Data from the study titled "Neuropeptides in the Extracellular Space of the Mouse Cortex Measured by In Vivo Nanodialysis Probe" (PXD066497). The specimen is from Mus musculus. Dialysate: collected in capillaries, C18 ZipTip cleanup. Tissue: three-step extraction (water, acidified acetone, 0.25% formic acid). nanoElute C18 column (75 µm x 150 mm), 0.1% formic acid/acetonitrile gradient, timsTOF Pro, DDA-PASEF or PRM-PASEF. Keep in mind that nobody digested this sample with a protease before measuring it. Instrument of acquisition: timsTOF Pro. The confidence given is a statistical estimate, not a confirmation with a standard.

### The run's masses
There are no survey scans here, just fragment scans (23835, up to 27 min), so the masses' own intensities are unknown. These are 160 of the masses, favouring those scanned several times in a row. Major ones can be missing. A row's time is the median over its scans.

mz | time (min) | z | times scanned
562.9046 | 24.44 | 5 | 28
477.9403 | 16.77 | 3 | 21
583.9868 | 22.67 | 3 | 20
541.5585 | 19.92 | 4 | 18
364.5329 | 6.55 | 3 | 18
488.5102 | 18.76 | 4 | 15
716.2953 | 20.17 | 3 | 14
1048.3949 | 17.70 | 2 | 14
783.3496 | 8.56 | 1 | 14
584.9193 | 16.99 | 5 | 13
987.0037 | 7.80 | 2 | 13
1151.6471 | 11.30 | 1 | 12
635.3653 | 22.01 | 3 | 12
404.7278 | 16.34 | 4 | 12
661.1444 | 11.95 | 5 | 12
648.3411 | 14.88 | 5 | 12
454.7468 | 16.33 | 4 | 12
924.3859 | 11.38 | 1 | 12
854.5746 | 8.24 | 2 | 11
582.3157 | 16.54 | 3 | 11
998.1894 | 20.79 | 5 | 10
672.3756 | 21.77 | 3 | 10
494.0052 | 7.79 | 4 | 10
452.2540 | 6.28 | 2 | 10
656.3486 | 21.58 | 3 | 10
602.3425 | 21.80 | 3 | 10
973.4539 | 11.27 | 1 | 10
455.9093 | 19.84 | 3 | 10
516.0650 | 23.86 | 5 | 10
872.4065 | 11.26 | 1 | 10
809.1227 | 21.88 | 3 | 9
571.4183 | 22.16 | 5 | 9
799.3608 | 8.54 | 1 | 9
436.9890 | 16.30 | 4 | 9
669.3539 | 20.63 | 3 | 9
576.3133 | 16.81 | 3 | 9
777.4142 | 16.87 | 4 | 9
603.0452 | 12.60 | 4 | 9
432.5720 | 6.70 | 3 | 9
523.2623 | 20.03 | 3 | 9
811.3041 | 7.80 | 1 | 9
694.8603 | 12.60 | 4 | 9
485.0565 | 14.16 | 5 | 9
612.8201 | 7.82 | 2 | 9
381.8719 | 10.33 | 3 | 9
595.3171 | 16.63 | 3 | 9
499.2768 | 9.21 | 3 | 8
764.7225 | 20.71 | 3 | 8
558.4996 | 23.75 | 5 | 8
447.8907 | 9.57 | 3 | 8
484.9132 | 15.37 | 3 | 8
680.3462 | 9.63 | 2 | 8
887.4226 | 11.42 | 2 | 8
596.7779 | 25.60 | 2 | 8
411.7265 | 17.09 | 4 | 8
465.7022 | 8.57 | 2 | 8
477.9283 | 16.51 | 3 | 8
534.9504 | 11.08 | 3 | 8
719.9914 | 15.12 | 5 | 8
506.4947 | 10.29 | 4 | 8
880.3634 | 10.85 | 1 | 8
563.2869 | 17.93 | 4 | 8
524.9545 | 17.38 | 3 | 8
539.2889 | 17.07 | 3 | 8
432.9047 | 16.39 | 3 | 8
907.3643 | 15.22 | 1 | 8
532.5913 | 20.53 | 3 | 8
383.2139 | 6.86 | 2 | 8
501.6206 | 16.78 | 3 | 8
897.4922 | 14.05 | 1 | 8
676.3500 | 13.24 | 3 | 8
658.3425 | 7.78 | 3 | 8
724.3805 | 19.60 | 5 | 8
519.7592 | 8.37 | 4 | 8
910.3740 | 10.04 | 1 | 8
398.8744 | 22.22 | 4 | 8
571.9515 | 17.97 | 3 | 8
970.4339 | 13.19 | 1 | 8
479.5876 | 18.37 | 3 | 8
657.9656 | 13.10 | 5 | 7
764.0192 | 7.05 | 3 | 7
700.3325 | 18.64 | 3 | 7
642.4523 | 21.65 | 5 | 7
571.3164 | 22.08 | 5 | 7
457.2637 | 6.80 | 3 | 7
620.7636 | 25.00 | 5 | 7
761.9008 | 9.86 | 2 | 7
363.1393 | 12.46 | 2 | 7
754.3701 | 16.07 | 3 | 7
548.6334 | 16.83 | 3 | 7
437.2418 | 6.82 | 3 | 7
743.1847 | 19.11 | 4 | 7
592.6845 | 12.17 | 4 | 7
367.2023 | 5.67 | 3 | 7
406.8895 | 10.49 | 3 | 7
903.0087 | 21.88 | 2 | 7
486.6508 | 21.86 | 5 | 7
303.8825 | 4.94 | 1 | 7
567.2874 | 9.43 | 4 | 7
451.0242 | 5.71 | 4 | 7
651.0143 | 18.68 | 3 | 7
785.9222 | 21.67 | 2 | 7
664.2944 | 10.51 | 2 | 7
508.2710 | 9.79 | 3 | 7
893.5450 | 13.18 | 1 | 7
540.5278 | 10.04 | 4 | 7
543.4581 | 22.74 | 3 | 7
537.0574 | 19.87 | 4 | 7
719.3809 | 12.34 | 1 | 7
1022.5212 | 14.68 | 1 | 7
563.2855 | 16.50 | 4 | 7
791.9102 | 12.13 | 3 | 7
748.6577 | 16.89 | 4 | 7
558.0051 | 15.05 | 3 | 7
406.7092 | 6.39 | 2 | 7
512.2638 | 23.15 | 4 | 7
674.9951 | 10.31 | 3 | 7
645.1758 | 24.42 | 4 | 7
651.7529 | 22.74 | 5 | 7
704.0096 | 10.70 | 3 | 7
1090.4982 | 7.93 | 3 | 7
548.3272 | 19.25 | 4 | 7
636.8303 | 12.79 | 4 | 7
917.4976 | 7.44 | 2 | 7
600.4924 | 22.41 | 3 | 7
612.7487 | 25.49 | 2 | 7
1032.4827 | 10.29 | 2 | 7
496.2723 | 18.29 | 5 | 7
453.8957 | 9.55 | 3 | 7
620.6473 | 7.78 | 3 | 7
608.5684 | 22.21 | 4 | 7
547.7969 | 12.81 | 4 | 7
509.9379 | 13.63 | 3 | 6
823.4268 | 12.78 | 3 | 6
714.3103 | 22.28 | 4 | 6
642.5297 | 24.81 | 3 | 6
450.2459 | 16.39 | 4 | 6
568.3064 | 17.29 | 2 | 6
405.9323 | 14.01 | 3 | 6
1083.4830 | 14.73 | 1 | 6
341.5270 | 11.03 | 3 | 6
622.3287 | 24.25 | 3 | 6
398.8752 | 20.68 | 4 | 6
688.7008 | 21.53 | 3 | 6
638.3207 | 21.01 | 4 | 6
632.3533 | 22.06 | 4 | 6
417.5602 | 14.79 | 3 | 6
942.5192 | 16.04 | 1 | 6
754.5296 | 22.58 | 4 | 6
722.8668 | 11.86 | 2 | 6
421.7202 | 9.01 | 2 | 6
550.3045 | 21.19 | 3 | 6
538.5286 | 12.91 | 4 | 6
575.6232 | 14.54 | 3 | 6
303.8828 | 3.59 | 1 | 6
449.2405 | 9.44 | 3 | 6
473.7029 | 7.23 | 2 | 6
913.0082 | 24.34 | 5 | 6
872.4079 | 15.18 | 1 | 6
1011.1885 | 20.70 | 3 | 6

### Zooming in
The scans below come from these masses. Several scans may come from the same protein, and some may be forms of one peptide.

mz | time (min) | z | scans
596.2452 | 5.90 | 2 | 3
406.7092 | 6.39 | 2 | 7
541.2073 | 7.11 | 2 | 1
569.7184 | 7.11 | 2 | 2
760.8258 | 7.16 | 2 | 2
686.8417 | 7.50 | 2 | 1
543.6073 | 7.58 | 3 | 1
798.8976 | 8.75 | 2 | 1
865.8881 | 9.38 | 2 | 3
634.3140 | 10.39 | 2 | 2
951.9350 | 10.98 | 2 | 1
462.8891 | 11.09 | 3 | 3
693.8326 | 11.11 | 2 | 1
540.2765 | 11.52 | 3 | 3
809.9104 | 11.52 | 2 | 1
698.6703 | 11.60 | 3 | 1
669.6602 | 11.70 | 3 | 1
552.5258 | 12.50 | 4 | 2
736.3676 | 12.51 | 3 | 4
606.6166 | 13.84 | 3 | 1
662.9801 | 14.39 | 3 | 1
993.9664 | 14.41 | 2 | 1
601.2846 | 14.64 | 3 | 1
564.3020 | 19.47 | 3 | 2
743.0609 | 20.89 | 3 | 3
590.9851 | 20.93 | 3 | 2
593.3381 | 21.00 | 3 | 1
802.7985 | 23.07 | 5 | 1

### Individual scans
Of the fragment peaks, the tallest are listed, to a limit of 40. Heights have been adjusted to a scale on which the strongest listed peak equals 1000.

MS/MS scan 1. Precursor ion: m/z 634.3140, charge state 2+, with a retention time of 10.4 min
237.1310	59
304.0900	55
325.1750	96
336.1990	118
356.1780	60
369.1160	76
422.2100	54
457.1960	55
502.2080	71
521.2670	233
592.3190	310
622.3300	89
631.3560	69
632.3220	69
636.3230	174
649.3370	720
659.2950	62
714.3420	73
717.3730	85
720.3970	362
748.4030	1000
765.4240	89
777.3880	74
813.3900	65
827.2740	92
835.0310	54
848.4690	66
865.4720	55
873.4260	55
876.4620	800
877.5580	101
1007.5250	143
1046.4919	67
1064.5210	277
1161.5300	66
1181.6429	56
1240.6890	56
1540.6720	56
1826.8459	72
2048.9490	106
Potential peptides:
1. VHVGQAGVQMGNA, confident
Fragment matches: 237.1310 b(2); 336.1990 b(3); 592.3190 b(6); 649.3370 b(7); 325.1750 b(7)^2; 748.4030 b(8); 876.4620 b(9); 1007.5250 b(10); 1064.5210 b(11); 632.3220 b(7)-NH3; 1046.4919 b(11)-H2O; 1161.5300 b(12)-NH3; 848.4690 a(9); 422.2100 int HVGQ

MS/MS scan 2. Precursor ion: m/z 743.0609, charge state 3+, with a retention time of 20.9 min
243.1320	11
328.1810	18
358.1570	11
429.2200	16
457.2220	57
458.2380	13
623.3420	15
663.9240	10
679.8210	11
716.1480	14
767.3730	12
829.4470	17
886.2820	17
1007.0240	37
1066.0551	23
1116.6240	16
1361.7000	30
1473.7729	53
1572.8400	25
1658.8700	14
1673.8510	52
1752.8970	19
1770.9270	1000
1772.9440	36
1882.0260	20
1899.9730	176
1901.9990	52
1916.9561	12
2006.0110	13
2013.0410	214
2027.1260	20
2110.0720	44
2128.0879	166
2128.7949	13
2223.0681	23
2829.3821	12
Potential peptides:
1. VDLEPTVIDEIRNGPYRQL, probable
Fragment matches: 1116.6240 y(9); 623.3420 y(10)^2; 1473.7729 y(12); 1572.8400 y(13); 1673.8510 y(14); 1770.9270 y(15); 1899.9730 y(16); 2013.0410 y(17); 1007.0240 y(17)^2; 2128.0879 y(18); 328.1810 b(3); 457.2220 b(4); 243.1320 y(2)-NH3; 1752.8970 y(15)-H2O; 2110.0720 y(18)-H2O; 358.1570 int DLE

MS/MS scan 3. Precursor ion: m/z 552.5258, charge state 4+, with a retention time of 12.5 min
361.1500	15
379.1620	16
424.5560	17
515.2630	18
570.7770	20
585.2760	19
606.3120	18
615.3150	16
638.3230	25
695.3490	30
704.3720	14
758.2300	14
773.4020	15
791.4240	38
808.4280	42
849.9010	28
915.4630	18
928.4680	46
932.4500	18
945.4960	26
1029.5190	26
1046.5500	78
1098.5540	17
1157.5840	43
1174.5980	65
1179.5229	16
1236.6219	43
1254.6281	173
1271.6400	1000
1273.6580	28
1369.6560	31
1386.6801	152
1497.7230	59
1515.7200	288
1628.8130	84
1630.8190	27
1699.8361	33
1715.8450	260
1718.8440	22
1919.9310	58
Potential peptides:
1. LSSGFSLEDPQTHSNRIYR, confident
Fragment matches: 808.4280 y(6); 945.4960 y(7); 1046.5500 y(8); 1174.5980 y(9); 1271.6400 y(10); 424.5560 y(10)^3; 1386.6801 y(11); 1515.7200 y(12); 1628.8130 y(13); 1715.8450 y(14); 1919.9310 y(16); 704.3720 y(5)-NH3; 791.4240 y(6)-NH3; 928.4680 y(7)-NH3; 1029.5190 y(8)-NH3; 515.2630 y(8)-NH3^2; 1157.5840 y(9)-NH3; 1254.6281 y(10)-NH3; 1369.6560 y(11)-NH3; 1497.7230 y(12)-H2O; 849.9010 y(14)-NH3^2; 379.1620 int SSGF

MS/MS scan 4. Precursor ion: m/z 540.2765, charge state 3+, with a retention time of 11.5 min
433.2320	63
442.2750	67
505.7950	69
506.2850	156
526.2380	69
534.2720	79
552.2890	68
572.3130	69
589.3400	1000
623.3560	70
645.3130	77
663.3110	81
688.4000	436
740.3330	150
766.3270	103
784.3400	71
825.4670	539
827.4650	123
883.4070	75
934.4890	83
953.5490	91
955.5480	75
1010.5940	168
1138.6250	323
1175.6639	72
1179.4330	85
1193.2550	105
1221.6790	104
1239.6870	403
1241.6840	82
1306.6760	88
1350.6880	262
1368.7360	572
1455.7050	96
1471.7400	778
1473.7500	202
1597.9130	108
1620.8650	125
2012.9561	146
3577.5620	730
Potential peptides:
1. FCETGAGKHVPRAVF, confident
Fragment matches: 589.3400 y(5); 688.4000 y(6); 825.4670 y(7); 953.5490 y(8); 1010.5940 y(9); 505.7950 y(9)^2; 1138.6250 y(11); 1239.6870 y(12); 1368.7360 y(13); 1471.7400 y(14); 572.3130 y(5)-NH3; 1221.6790 y(12)-H2O; 534.2720 prec-H2O^3

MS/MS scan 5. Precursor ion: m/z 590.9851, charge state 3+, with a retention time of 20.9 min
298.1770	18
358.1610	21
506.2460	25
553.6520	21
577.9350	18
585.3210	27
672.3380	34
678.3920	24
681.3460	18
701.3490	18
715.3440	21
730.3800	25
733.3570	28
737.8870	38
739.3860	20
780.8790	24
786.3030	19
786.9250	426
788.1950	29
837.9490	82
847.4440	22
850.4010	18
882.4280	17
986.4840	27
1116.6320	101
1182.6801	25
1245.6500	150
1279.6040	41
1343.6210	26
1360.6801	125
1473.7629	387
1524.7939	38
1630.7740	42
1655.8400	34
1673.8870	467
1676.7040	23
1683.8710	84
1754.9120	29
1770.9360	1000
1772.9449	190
Relative to scan 2, the neutral mass is about 456.23 Da lighter. Shared peaks include that scan's y(9), y(12) and y(14).
Potential peptides:
1. PTVIDEIRNGPYRQL, confident
Fragment matches: 847.4440 y(7); 1116.6320 y(9); 1245.6500 y(10); 1360.6801 y(11); 1473.7629 y(12); 786.9250 y(13)^2; 1673.8870 y(14); 298.1770 b(3); 672.3380 y(11)-NH3^2; 585.3210 prec-NH3^3; 1770.9360 prec; 358.1610 int IDE

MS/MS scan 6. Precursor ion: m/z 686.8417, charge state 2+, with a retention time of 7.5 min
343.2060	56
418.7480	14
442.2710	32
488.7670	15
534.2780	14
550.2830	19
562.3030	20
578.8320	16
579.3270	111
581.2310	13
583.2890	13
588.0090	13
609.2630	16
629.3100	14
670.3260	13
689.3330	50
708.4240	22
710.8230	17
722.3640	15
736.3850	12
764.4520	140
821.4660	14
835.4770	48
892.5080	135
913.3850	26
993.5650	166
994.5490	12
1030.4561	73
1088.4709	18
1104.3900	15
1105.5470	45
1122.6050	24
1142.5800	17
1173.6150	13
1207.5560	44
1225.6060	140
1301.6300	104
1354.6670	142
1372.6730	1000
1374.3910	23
Compared with scan 4, the neutral mass is about 246.14 Da lighter. Moved by the same mass: that scan's y(5) to 343.2060 (y(3) here), y(6) to 442.2710 (y(4) here), y(7) to 579.3270 (y(5) here), y(9) to 764.4520 (y(7) here), y(12) to 993.5650 (y(10) here).
Potential peptides:
1. FCETGAGKHVPRA, confident
Fragment matches: 343.2060 y(3); 442.2710 y(4); 579.3270 y(5); 764.4520 y(7); 835.4770 y(8); 892.5080 y(9); 993.5650 y(10); 1122.6050 y(11); 1225.6060 y(12); 562.3030 y(5)-NH3; 488.7670 y(10)-NH3^2; 913.3850 b(9)-H2O; 1372.6730 prec

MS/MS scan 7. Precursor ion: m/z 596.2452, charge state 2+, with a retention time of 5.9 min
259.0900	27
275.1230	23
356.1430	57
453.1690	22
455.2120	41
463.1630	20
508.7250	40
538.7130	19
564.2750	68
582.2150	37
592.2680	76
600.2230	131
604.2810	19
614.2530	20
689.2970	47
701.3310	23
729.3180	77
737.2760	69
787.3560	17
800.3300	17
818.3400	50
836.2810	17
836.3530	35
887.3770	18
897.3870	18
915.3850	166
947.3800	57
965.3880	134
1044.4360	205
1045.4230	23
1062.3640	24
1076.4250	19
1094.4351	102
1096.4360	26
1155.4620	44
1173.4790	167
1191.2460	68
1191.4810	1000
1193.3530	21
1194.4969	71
Potential peptides:
1. PEEVHHGEEE, confident
Fragment matches: 463.1630 y(4); 600.2230 y(5); 737.2760 y(6); 836.3530 y(7); 965.3880 y(8); 1094.4351 y(9); 356.1430 b(3); 455.2120 b(4); 592.2680 b(5); 729.3180 b(6); 915.3850 b(8); 1044.4360 b(9); 259.0900 y(2)-H2O; 582.2150 y(5)-H2O; 818.3400 y(7)-H2O; 947.3800 y(8)-H2O; 1076.4250 y(9)-H2O; 538.7130 y(9)-H2O^2; 897.3870 b(8)-H2O; 564.2750 a(5); 701.3310 a(6); 1191.4810 prec; 275.1230 int HH; 453.1690 int HGEE

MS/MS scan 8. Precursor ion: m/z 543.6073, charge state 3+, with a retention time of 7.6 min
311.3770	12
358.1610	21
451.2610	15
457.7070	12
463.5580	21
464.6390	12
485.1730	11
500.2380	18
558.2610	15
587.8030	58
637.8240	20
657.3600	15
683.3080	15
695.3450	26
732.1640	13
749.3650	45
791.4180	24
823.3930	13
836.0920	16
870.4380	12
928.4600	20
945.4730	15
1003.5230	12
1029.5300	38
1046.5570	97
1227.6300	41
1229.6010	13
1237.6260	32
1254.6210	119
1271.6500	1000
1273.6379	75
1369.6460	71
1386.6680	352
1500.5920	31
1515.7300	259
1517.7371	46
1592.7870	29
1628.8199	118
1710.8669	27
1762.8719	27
Relative to scan 3, the neutral mass is about 578.27 Da lighter. Shared peaks include scan 3's y(8), y(10), y(11) and y(12).
Potential peptides:
1. LEDPQTHSNRIYR, confident
Fragment matches: 451.2610 y(3); 1046.5570 y(8); 587.8030 y(9)^2; 1271.6500 y(10); 1386.6680 y(11); 1515.7300 y(12); 358.1610 b(3); 791.4180 y(6)-NH3; 928.4600 y(7)-NH3; 1029.5300 y(8)-NH3; 1254.6210 y(10)-NH3; 1369.6460 y(11)-NH3; 749.3650 y(12)-H2O^2; 1273.6379 b(11)-H2O

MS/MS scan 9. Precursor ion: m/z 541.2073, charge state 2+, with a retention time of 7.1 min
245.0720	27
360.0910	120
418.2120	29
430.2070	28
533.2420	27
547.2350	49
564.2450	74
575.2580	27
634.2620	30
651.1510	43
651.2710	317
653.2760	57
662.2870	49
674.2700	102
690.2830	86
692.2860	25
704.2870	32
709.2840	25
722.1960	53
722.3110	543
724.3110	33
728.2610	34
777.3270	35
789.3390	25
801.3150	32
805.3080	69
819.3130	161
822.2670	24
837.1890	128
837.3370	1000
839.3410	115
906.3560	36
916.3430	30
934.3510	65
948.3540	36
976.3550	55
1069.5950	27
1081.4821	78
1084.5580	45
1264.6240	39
Potential peptides:
1. DEDASRMEE, confident
Fragment matches: 564.2450 y(4); 651.2710 y(5); 722.3110 y(6); 837.3370 y(7); 245.0720 b(2); 674.2700 b(6); 805.3080 b(7); 934.3510 b(8); 948.3540 y(8)-H2O; 916.3430 b(8)-H2O; 906.3560 a(8)

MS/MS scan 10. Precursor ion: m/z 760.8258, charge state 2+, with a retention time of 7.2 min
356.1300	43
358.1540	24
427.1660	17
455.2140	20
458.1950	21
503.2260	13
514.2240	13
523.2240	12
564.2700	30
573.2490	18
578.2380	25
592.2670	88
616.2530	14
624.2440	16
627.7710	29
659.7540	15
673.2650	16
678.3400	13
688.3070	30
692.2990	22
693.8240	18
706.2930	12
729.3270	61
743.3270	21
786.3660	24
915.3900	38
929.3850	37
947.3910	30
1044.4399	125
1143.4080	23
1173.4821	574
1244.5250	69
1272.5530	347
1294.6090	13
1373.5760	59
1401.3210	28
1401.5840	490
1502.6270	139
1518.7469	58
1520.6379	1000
Relative to scan 7, the neutral mass is about 329.16 Da heavier. The peaks in common include that scan's b(4), b(5), b(6), b(8) and b(9). Shifted by that mass: that scan's y(5) to 929.3850 (y(8) here).
Potential peptides:
1. PEEVHHGEEEVET, confident
Fragment matches: 929.3850 y(8); 455.2140 b(4); 592.2670 b(5); 729.3270 b(6); 786.3660 b(7); 915.3900 b(8); 458.1950 b(8)^2; 1044.4399 b(9); 1173.4821 b(10); 1272.5530 b(11); 1401.5840 b(12); 578.2380 b(10)-H2O^2; 627.7710 b(11)-H2O^2; 692.2990 b(12)-H2O^2

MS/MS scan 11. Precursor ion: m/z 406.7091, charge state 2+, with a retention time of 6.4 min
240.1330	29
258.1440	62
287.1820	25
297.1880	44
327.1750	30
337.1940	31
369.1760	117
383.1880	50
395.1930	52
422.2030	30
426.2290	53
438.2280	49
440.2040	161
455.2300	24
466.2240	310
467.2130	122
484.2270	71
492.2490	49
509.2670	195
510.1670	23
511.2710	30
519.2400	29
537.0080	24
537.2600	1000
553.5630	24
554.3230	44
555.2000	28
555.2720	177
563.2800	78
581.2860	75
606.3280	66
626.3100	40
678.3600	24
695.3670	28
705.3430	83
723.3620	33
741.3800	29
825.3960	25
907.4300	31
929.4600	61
Potential peptides:
1. APAEPAASV, probable
Fragment matches: 741.3800 y(8); 240.1330 b(3); 369.1760 b(4); 466.2240 b(5); 537.2600 b(6); 258.1440 y(3)-H2O; 426.2290 y(5)-H2O; 555.2720 y(6)-H2O; 626.3100 y(7)-H2O; 723.3620 y(8)-H2O; 509.2670 a(6); 395.1930 int PAEP

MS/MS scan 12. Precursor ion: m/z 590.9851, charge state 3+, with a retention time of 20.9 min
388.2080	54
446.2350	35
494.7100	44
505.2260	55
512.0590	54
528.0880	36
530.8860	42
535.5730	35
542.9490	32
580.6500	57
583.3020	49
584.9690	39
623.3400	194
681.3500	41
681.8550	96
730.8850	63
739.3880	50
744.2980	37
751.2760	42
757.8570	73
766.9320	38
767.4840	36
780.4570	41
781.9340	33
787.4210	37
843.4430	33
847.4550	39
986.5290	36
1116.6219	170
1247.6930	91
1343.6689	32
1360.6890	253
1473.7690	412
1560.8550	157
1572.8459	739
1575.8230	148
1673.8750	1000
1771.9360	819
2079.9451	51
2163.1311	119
The same precursor as scan 5 and at about the same time. Shared peaks include scan 5's y(7), y(9), y(11), y(12) and y(14).
Potential peptides:
1. PTVIDEIRNGPYRQL, confident
Fragment matches: 847.4550 y(7); 1116.6219 y(9); 623.3400 y(10)^2; 1360.6890 y(11); 1473.7690 y(12); 1572.8459 y(13); 1673.8750 y(14); 986.5290 y(8)-NH3; 1343.6689 y(11)-NH3

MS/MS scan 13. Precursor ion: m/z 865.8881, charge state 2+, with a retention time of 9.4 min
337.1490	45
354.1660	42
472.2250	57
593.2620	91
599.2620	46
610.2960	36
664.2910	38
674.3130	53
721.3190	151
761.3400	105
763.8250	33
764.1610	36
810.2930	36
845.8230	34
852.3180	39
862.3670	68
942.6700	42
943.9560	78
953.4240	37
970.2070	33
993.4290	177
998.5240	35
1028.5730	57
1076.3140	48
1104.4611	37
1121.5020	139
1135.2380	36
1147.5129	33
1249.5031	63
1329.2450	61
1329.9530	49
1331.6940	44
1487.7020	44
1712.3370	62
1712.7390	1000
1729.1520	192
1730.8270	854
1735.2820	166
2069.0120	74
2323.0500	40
Potential peptides:
1. QPQQQQMTSSYGGYK, probable
Fragment matches: 674.3130 y(6); 761.3400 y(7); 993.4290 y(9); 1121.5020 y(10); 610.2960 b(5); 1104.4611 y(10)-NH3; 337.1490 b(3)-NH3; 593.2620 b(5)-NH3; 721.3190 b(6)-NH3; 953.4240 b(8)-NH3

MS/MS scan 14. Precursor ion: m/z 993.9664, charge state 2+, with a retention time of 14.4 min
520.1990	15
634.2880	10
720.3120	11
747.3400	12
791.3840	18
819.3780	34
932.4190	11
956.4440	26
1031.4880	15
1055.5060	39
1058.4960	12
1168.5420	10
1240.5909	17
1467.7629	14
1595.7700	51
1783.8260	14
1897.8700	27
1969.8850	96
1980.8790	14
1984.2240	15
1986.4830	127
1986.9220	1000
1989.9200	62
Against scan 1, the neutral mass is about 719.30 Da heavier. Moved by the same mass: that scan's b(2) to 956.4440 (b(8) here), b(3) to 1055.5060 (b(9) here), b(9) to 1595.7700 (b(15) here), b(11) to 1783.8260 (b(17) here).
Potential peptides:
1. MRECISVHVGQAGVQMGNA, confident
Fragment matches: 747.3400 y(8); 932.4190 y(10); 1031.4880 y(11); 1168.5420 y(12); 520.1990 b(4); 720.3120 b(6); 819.3780 b(7); 956.4440 b(8); 1055.5060 b(9); 1240.5909 b(11); 1595.7700 b(15); 1783.8260 b(17); 1897.8700 b(18); 791.3840 a(7); 1986.9220 prec

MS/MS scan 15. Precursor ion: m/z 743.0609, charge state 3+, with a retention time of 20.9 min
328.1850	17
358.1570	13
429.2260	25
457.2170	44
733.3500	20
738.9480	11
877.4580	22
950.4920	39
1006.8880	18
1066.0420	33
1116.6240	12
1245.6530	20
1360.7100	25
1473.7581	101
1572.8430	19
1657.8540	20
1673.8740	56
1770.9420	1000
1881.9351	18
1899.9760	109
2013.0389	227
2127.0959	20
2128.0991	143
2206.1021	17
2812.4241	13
The same precursor as scan 2 and at about the same time. Shared peaks include scan 2's y(9), y(12), y(13), y(14), y(15), y(16), y(17) and y(18).
Potential peptides:
1. VDLEPTVIDEIRNGPYRQL, confident
Fragment matches: 1116.6240 y(9); 1245.6530 y(10); 1360.7100 y(11); 1473.7581 y(12); 1572.8430 y(13); 1673.8740 y(14); 1770.9420 y(15); 1899.9760 y(16); 950.4920 y(16)^2; 2013.0389 y(17); 2128.0991 y(18); 328.1850 b(3); 877.4580 y(15)-NH3^2; 1881.9351 y(16)-H2O; 358.1570 int DLE

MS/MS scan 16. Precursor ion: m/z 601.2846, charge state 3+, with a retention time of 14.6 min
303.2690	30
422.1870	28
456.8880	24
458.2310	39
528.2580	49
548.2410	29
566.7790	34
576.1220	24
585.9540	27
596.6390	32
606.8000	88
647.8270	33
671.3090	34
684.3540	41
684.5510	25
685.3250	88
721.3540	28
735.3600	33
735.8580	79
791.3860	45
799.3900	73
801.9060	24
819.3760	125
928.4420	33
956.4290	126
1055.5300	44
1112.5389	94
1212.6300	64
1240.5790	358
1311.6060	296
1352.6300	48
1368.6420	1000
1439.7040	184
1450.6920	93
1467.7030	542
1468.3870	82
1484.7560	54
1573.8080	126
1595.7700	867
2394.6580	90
Relative to scan 14, the neutral mass is about 185.09 Da lighter. The peaks in common include scan 14's b(7), b(8), b(9), b(11) and b(15).
Potential peptides:
1. MRECISVHVGQAGVQMG, confident
Fragment matches: 819.3760 b(7); 956.4290 b(8); 1055.5300 b(9); 528.2580 b(9)^2; 1112.5389 b(10); 1240.5790 b(11); 1311.6060 b(12); 1368.6420 b(13); 1467.7030 b(14); 1595.7700 b(15); 1450.6920 b(14)-NH3; 791.3860 a(7); 928.4420 a(8); 1439.7040 a(14)

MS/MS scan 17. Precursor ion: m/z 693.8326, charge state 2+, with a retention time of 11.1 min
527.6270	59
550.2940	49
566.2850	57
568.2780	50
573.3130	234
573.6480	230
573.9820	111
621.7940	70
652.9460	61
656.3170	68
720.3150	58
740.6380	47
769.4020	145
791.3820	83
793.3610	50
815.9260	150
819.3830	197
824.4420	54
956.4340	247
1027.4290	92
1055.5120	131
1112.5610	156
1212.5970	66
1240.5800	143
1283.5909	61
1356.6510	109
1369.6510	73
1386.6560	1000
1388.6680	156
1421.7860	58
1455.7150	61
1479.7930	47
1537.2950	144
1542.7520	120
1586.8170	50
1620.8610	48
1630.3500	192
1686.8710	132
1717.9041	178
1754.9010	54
Against scan 16, the neutral mass is about 415.18 Da lighter. The peaks in common include scan 16's b(7), b(8), b(9) and b(11).
Potential peptides:
1. MRECISVHVGQAG, confident
Fragment matches: 568.2780 y(6); 720.3150 b(6); 819.3830 b(7); 956.4340 b(8); 1055.5120 b(9); 1240.5800 b(11); 656.3170 b(12)^2; 1212.5970 a(11); 1386.6560 prec

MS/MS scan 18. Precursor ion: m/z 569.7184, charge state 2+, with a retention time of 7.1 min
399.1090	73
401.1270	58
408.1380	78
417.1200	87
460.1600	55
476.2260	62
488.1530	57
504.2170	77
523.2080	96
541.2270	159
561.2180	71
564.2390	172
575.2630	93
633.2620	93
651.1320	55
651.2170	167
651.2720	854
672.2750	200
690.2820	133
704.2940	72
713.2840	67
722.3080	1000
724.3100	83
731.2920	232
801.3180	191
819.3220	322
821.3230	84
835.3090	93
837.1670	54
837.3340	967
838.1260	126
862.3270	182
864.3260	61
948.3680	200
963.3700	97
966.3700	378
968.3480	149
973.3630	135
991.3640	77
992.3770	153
Compared with scan 9, this peptide measures about 57.02 Da heavier. Shared peaks include that scan's y(4), y(5), y(6) and y(7). Moved by the same mass: scan 9's b(6) to 731.2920 (b(7) here), b(7) to 862.3270 (b(8) here), b(8) to 991.3640 (b(9) here).
Potential peptides:
1. GDEDASRMEE, confident
Fragment matches: 408.1380 y(3); 564.2390 y(4); 651.2720 y(5); 722.3080 y(6); 837.3340 y(7); 966.3700 y(8); 417.1200 b(4); 488.1530 b(5); 731.2920 b(7); 862.3270 b(8); 991.3640 b(9); 633.2620 y(5)-H2O; 704.2940 y(6)-H2O; 819.3220 y(7)-H2O; 948.3680 y(8)-H2O; 399.1090 b(4)-H2O; 713.2840 b(7)-H2O; 973.3630 b(9)-H2O; 460.1600 a(5); 963.3700 a(9); 504.2170 int SRME

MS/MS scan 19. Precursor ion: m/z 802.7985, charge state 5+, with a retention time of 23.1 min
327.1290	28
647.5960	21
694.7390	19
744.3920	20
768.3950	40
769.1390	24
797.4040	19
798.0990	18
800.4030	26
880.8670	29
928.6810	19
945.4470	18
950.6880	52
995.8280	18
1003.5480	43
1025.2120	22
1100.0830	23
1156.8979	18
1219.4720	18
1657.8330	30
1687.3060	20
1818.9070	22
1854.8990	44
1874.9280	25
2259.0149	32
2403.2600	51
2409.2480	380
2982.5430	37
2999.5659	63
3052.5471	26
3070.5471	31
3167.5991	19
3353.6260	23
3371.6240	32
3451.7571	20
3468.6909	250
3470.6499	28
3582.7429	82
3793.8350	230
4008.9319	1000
Potential peptides: none found

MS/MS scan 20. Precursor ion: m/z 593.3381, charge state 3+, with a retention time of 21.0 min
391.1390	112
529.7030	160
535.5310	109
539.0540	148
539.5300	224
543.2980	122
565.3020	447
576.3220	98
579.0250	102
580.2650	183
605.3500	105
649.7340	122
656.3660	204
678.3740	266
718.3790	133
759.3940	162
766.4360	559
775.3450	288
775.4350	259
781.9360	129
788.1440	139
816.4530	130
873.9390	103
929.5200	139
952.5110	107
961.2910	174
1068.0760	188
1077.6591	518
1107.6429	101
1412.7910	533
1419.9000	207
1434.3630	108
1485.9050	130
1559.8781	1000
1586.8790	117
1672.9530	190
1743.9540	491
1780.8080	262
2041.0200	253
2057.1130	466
Potential peptides: not identified

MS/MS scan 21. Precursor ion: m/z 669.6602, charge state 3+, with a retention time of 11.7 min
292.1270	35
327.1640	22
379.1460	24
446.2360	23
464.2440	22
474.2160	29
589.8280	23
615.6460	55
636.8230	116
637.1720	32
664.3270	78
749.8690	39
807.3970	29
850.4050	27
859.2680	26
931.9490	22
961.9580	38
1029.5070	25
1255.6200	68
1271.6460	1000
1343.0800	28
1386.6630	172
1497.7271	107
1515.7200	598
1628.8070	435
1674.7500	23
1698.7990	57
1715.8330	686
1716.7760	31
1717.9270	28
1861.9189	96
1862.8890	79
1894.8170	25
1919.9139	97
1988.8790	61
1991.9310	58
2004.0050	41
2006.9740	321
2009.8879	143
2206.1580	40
Compared with scan 3, the neutral mass is about 200.12 Da lighter. Shared peaks include scan 3's y(10), y(11), y(12), y(13), y(14) and y(16).
Potential peptides:
1. SGFSLEDPQTHSNRIYR, probable
Fragment matches: 1271.6460 y(10); 1386.6630 y(11); 1515.7200 y(12); 1628.8070 y(13); 1715.8330 y(14); 1862.8890 y(15); 931.9490 y(15)^2; 1919.9139 y(16); 292.1270 b(3); 464.2440 y(7)-H2O^2; 1029.5070 y(8)-NH3; 1497.7271 y(12)-H2O; 1698.7990 y(14)-NH3; 327.1640 int PQT

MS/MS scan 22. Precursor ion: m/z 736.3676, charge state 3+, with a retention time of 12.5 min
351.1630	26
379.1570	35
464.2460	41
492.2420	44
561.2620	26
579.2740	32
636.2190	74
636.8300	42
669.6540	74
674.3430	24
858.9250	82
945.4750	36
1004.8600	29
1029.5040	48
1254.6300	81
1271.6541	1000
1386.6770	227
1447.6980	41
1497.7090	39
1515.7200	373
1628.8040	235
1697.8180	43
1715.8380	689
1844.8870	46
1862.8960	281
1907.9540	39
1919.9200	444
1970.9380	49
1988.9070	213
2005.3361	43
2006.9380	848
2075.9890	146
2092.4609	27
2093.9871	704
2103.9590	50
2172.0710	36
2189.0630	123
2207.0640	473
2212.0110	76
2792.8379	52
Same neutral mass as scan 3, in a different charge state and at about the same time. Recurring here: scan 3's y(10), y(11), y(12), y(13), y(14) and y(16).
Potential peptides:
1. LSSGFSLEDPQTHSNRIYR, confident
Fragment matches: 1271.6541 y(10); 1386.6770 y(11); 1515.7200 y(12); 1628.8040 y(13); 1715.8380 y(14); 1862.8960 y(15); 1919.9200 y(16); 2006.9380 y(17); 669.6540 y(17)^3; 2093.9871 y(18); 492.2420 b(5); 579.2740 b(6); 464.2460 y(7)-H2O^2; 1254.6300 y(10)-NH3; 1497.7090 y(12)-H2O; 1697.8180 y(14)-H2O; 1844.8870 y(15)-H2O; 2075.9890 y(18)-H2O; 561.2620 b(6)-H2O; 674.3430 b(7)-H2O; 2207.0640 prec; 379.1570 int SSGF

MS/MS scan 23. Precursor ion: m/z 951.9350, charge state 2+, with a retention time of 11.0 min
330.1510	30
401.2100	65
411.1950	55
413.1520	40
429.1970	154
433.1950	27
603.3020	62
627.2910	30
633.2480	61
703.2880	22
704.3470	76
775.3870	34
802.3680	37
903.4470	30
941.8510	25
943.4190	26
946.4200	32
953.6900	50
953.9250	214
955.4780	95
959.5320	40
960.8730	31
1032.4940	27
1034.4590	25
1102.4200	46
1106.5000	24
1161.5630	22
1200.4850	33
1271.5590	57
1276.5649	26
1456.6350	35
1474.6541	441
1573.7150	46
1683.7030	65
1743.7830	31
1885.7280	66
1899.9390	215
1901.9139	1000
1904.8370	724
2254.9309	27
Potential peptides:
1. ASGGGVPTDEEQATGLERE, probable
Fragment matches: 433.1950 y(3); 603.3020 y(5); 704.3470 y(6); 775.3870 y(7); 903.4470 y(8); 1032.4940 y(9); 1276.5649 y(11); 1474.6541 y(13); 1573.7150 y(14); 429.1970 b(6); 1456.6350 y(13)-H2O; 411.1950 b(6)-H2O; 401.2100 a(6); 943.4190 prec-NH3^2

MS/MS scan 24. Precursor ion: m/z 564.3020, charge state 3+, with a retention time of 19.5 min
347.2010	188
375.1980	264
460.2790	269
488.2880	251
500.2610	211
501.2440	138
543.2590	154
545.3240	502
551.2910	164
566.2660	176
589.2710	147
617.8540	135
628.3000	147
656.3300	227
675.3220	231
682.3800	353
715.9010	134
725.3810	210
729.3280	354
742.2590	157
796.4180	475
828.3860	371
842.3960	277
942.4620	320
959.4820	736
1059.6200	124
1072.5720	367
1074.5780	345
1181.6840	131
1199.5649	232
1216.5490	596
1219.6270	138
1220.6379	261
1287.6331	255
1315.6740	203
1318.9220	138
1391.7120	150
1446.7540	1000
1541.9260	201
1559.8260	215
Potential peptides:
1. MIGGLFIYNHKGEVL, confident
Fragment matches: 545.3240 y(5); 682.3800 y(6); 796.4180 y(7); 959.4820 y(8); 1072.5720 y(9); 1219.6270 y(10); 1446.7540 y(13); 1559.8260 y(14); 942.4620 y(8)-NH3; 1315.6740 y(11)-NH3; 375.1980 int GGLF; 543.2590 int YNHK

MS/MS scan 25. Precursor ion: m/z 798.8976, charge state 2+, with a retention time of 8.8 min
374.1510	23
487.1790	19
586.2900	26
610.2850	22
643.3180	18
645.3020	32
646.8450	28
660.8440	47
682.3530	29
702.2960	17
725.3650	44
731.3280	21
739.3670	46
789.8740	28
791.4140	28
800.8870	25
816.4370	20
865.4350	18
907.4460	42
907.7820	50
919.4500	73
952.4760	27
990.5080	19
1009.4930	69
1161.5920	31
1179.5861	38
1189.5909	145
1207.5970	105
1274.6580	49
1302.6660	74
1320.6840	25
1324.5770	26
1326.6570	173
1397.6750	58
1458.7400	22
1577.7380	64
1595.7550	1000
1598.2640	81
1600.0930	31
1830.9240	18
Potential peptides:
1. AQAPPKGASGSGPTIEE, probable
Fragment matches: 645.3020 y(6); 1326.6570 y(14); 1397.6750 y(15); 865.4350 b(10); 952.4760 b(11); 1009.4930 b(12); 1207.5970 b(14); 1320.6840 b(15); 660.8440 b(15)^2; 725.3650 b(16)^2; 1189.5909 b(14)-H2O; 1302.6660 b(15)-H2O; 789.8740 prec-H2O^2

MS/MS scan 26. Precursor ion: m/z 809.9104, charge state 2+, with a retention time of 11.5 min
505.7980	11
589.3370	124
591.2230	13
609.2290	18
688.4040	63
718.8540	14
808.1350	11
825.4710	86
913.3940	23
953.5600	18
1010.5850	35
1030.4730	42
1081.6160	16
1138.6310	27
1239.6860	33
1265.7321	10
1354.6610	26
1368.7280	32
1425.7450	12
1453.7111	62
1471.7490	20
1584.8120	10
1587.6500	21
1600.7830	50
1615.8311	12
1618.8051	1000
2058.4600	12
Same neutral mass as scan 4, in a different charge state and at about the same time. The peaks in common include scan 4's y(7), y(8), y(9), y(9)^2, y(11), y(12), y(13) and y(14).
Potential peptides:
1. FCETGAGKHVPRAVF, confident
Fragment matches: 589.3370 y(5); 688.4040 y(6); 825.4710 y(7); 953.5600 y(8); 1010.5850 y(9); 505.7980 y(9)^2; 1081.6160 y(10); 1138.6310 y(11); 1239.6860 y(12); 1368.7280 y(13); 1471.7490 y(14); 609.2290 b(6); 1030.4730 b(10); 1354.6610 b(13); 1453.7111 b(14); 591.2230 b(6)-H2O; 913.3940 b(9)-H2O; 718.8540 b(14)-NH3^2; 1618.8051 prec

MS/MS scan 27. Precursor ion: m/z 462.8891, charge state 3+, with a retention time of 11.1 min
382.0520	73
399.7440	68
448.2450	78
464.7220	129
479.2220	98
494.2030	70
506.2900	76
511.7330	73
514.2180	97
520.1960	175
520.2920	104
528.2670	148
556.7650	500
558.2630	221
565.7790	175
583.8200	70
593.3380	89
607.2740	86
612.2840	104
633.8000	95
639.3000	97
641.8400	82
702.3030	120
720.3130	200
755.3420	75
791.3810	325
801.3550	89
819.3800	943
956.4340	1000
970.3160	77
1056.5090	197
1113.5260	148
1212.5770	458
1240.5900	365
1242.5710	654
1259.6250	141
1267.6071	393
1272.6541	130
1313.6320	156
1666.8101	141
The same neutral mass as scan 17, at another charge and at about the same time. Recurring here: scan 17's b(6), b(7), b(8) and b(11).
Potential peptides:
1. MRECISVHVGQAG, confident
Fragment matches: 520.1960 b(4); 720.3130 b(6); 819.3800 b(7); 956.4340 b(8); 528.2670 b(9)^2; 556.7650 b(10)^2; 1240.5900 b(11); 702.3030 b(6)-H2O; 801.3550 b(7)-H2O; 612.2840 b(11)-NH3^2; 791.3810 a(7)

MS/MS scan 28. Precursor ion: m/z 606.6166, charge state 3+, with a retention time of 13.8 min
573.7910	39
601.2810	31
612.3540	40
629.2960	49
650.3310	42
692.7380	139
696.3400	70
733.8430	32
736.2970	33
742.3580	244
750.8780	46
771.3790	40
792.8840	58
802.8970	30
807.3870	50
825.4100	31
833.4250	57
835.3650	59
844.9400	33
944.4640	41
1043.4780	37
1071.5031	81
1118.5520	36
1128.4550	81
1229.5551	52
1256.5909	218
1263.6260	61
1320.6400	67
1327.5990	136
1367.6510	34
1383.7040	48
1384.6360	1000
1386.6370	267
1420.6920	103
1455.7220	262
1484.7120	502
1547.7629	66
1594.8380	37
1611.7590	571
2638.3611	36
Relative to scan 16, the neutral mass is about 16.00 Da heavier. Shifted by that mass: that scan's b(7) to 835.3650, b(9) to 1071.5031, b(11) to 1256.5909, b(12) to 1327.5990, b(13) to 1384.6360.
Potential peptides:
1. M(ox)RECISVHVGQAGVQMG, confident
Fragment matches: 736.2970 b(6); 835.3650 b(7); 1071.5031 b(9); 1256.5909 b(11); 1327.5990 b(12); 1384.6360 b(13); 742.3580 b(14)^2; 1611.7590 b(15); 1367.6510 y(14)-H2O; 771.3790 b(7)-CH4SO; 1320.6400 b(13)-CH4SO; 733.8430 b(14)-NH3^2; 1547.7629 b(15)-CH4SO

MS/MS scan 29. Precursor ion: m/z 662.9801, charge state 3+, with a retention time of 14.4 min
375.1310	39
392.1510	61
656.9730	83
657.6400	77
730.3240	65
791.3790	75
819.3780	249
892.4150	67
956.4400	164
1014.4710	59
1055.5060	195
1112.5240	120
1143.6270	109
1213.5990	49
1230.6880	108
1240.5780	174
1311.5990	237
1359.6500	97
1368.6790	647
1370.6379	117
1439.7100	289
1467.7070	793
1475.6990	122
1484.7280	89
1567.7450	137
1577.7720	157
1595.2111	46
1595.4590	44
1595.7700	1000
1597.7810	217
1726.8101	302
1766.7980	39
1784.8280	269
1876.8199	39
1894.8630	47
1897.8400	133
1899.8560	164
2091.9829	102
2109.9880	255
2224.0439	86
Same neutral mass as scan 14, at another charge and at about the same time. Recurring here: scan 14's b(7), b(8), b(9), b(11), b(15) and b(18).
Potential peptides:
1. MRECISVHVGQAGVQMGNA, confident
Fragment matches: 392.1510 y(4); 819.3780 b(7); 956.4400 b(8); 1055.5060 b(9); 1112.5240 b(10); 1240.5780 b(11); 1311.5990 b(12); 1467.7070 b(14); 1595.7700 b(15); 1726.8101 b(16); 892.4150 b(17)^2; 1897.8400 b(18); 375.1310 y(4)-NH3; 730.3240 y(8)-NH3; 1014.4710 y(11)-NH3; 1577.7720 b(15)-H2O; 1766.7980 b(17)-NH3; 791.3790 a(7); 1439.7100 a(14); 656.9730 prec-H2O^3

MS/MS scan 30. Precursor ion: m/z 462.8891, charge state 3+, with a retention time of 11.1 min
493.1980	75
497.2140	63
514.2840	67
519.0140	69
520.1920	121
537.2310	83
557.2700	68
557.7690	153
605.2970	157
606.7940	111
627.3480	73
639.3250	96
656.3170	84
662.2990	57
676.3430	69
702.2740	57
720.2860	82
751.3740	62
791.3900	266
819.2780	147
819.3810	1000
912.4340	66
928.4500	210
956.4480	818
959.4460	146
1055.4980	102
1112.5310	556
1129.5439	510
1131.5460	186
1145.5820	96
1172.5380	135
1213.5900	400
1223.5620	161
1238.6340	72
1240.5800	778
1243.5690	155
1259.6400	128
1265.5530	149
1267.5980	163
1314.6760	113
Same precursor as scan 27 and at about the same time. The peaks in common include scan 27's b(4), b(7), b(8) and b(11).
Potential peptides:
1. MRECISVHVGQAG, probable
Fragment matches: 520.1920 b(4); 819.3810 b(7); 956.4480 b(8); 1055.4980 b(9); 1112.5310 b(10); 1240.5800 b(11); 656.3170 b(12)^2; 1223.5620 b(11)-NH3; 791.3900 a(7); 928.4500 a(8)

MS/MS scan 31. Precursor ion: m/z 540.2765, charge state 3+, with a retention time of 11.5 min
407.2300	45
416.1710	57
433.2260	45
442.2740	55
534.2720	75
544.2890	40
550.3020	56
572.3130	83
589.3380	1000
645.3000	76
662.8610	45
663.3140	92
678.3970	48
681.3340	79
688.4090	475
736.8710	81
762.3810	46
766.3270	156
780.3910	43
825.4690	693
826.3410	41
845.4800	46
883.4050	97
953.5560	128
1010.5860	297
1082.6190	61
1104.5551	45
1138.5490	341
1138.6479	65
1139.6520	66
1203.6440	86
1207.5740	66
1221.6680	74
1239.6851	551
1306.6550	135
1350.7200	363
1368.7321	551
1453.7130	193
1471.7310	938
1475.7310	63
The same precursor as scan 4 and at about the same time. The peaks in common include that scan's y(6), y(7), y(8), y(9), y(11), y(12), y(13) and y(14).
Potential peptides:
1. FCETGAGKHVPRAVF, confident
Fragment matches: 589.3380 y(5); 688.4090 y(6); 825.4690 y(7); 953.5560 y(8); 1010.5860 y(9); 1138.6479 y(11); 1239.6851 y(12); 1368.7321 y(13); 1471.7310 y(14); 1453.7130 b(14); 572.3130 y(5)-NH3; 1221.6680 y(12)-H2O; 1350.7200 y(13)-H2O; 534.2720 prec-H2O^3; 1139.6520 y(11) M+1

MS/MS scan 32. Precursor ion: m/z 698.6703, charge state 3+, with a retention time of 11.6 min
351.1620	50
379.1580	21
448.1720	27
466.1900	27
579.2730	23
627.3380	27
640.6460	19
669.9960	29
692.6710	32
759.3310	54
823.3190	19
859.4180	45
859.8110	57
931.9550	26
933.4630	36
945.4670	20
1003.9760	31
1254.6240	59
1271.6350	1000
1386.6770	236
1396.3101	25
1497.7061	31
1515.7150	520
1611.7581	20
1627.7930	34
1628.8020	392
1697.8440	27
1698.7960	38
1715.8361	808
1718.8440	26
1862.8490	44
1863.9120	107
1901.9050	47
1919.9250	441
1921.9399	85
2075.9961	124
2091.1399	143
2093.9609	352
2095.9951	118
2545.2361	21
Compared with scan 21, the neutral mass is about 87.03 Da heavier. Shared peaks include that scan's y(11), y(12), y(13), y(14), y(15)^2 and y(16). Moved by the same mass: that scan's b(3) to 379.1580 (b(4) here).
Potential peptides:
1. SSGFSLEDPQTHSNRIYR, probable
Fragment matches: 1386.6770 y(11); 1515.7150 y(12); 1628.8020 y(13); 1715.8361 y(14); 931.9550 y(15)^2; 1919.9250 y(16); 640.6460 y(16)^3; 1003.9760 y(17)^2; 379.1580 b(4); 466.1900 b(5); 579.2730 b(6); 1254.6240 y(10)-NH3; 1497.7061 y(12)-H2O; 1698.7960 y(14)-NH3; 1901.9050 y(16)-H2O; 351.1620 a(4)

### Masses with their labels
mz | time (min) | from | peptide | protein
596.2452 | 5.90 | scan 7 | PEEVHHGEEE | Hsp90ab1
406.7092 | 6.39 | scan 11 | APAEPAASV | -
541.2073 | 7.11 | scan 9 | DEDASRMEE | Hsp90ab1
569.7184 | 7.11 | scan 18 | GDEDASRMEE | Hsp90ab1
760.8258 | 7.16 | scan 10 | PEEVHHGEEEVET | Hsp90ab1
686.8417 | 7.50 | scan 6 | FCETGAGKHVPRA | Tuba4a
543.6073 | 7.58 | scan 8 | LEDPQTHSNRIYR | Hsp90ab1
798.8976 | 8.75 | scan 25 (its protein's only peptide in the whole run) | AQAPPKGASGSGPTIEE | Hspa1b (rests on one peptide)
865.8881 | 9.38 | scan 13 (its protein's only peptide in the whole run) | QPQQQQMTSSYGGYK | Lasp1 (rests on one peptide)
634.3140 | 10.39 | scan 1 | VHVGQAGVQMGNA | Tuba4a
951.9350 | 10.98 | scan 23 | ASGGGVPTDEEQATGLERE | Cox5b
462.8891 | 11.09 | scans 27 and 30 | MRECISVHVGQAG | Tuba4a (or a close relative)
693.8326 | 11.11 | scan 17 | MRECISVHVGQAG | Tuba4a (or a close relative)
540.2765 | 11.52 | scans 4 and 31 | FCETGAGKHVPRAVF | Tuba4a
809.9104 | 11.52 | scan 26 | FCETGAGKHVPRAVF | Tuba4a
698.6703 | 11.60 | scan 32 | SSGFSLEDPQTHSNRIYR | Hsp90ab1
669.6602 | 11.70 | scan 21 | SGFSLEDPQTHSNRIYR | Hsp90ab1
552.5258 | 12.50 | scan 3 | LSSGFSLEDPQTHSNRIYR | Hsp90ab1
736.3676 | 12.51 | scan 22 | LSSGFSLEDPQTHSNRIYR | Hsp90ab1
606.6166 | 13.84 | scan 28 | M(ox)RECISVHVGQAGVQMG | Tuba4a
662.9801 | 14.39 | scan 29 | MRECISVHVGQAGVQMGNA | Tuba4a
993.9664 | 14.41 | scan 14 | MRECISVHVGQAGVQMGNA | Tuba4a
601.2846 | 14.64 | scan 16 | MRECISVHVGQAGVQMG | Tuba4a
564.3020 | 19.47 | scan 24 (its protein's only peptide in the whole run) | MIGGLFIYNHKGEVL | Ap2m1 (rests on one peptide)
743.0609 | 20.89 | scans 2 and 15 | VDLEPTVIDEIRNGPYRQL | Tuba4a
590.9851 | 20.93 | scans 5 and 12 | PTVIDEIRNGPYRQL | Tuba4a
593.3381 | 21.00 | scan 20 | unassigned | -
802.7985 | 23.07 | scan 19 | unassigned | -

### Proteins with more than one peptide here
- Scans 1, 2, 4, 5, 6, 12, 14, 15, 16, 17, 26, 27, 28, 29, 30 and 31: 8 peptides of Tubulin alpha-4A chain (Tuba4a, P68368). These scans cover residues 1-19 and 53-86 of its 448 residues. 1 of the peptides could also come from a close relative.
- Scans 3, 7, 8, 9, 10, 18, 21, 22 and 32: 8 peptides of Heat shock protein HSP 90-beta (Hsp90ab1, P11499). These scans cover residues 2-14, 664-682 and 713-722 of its 724 residues.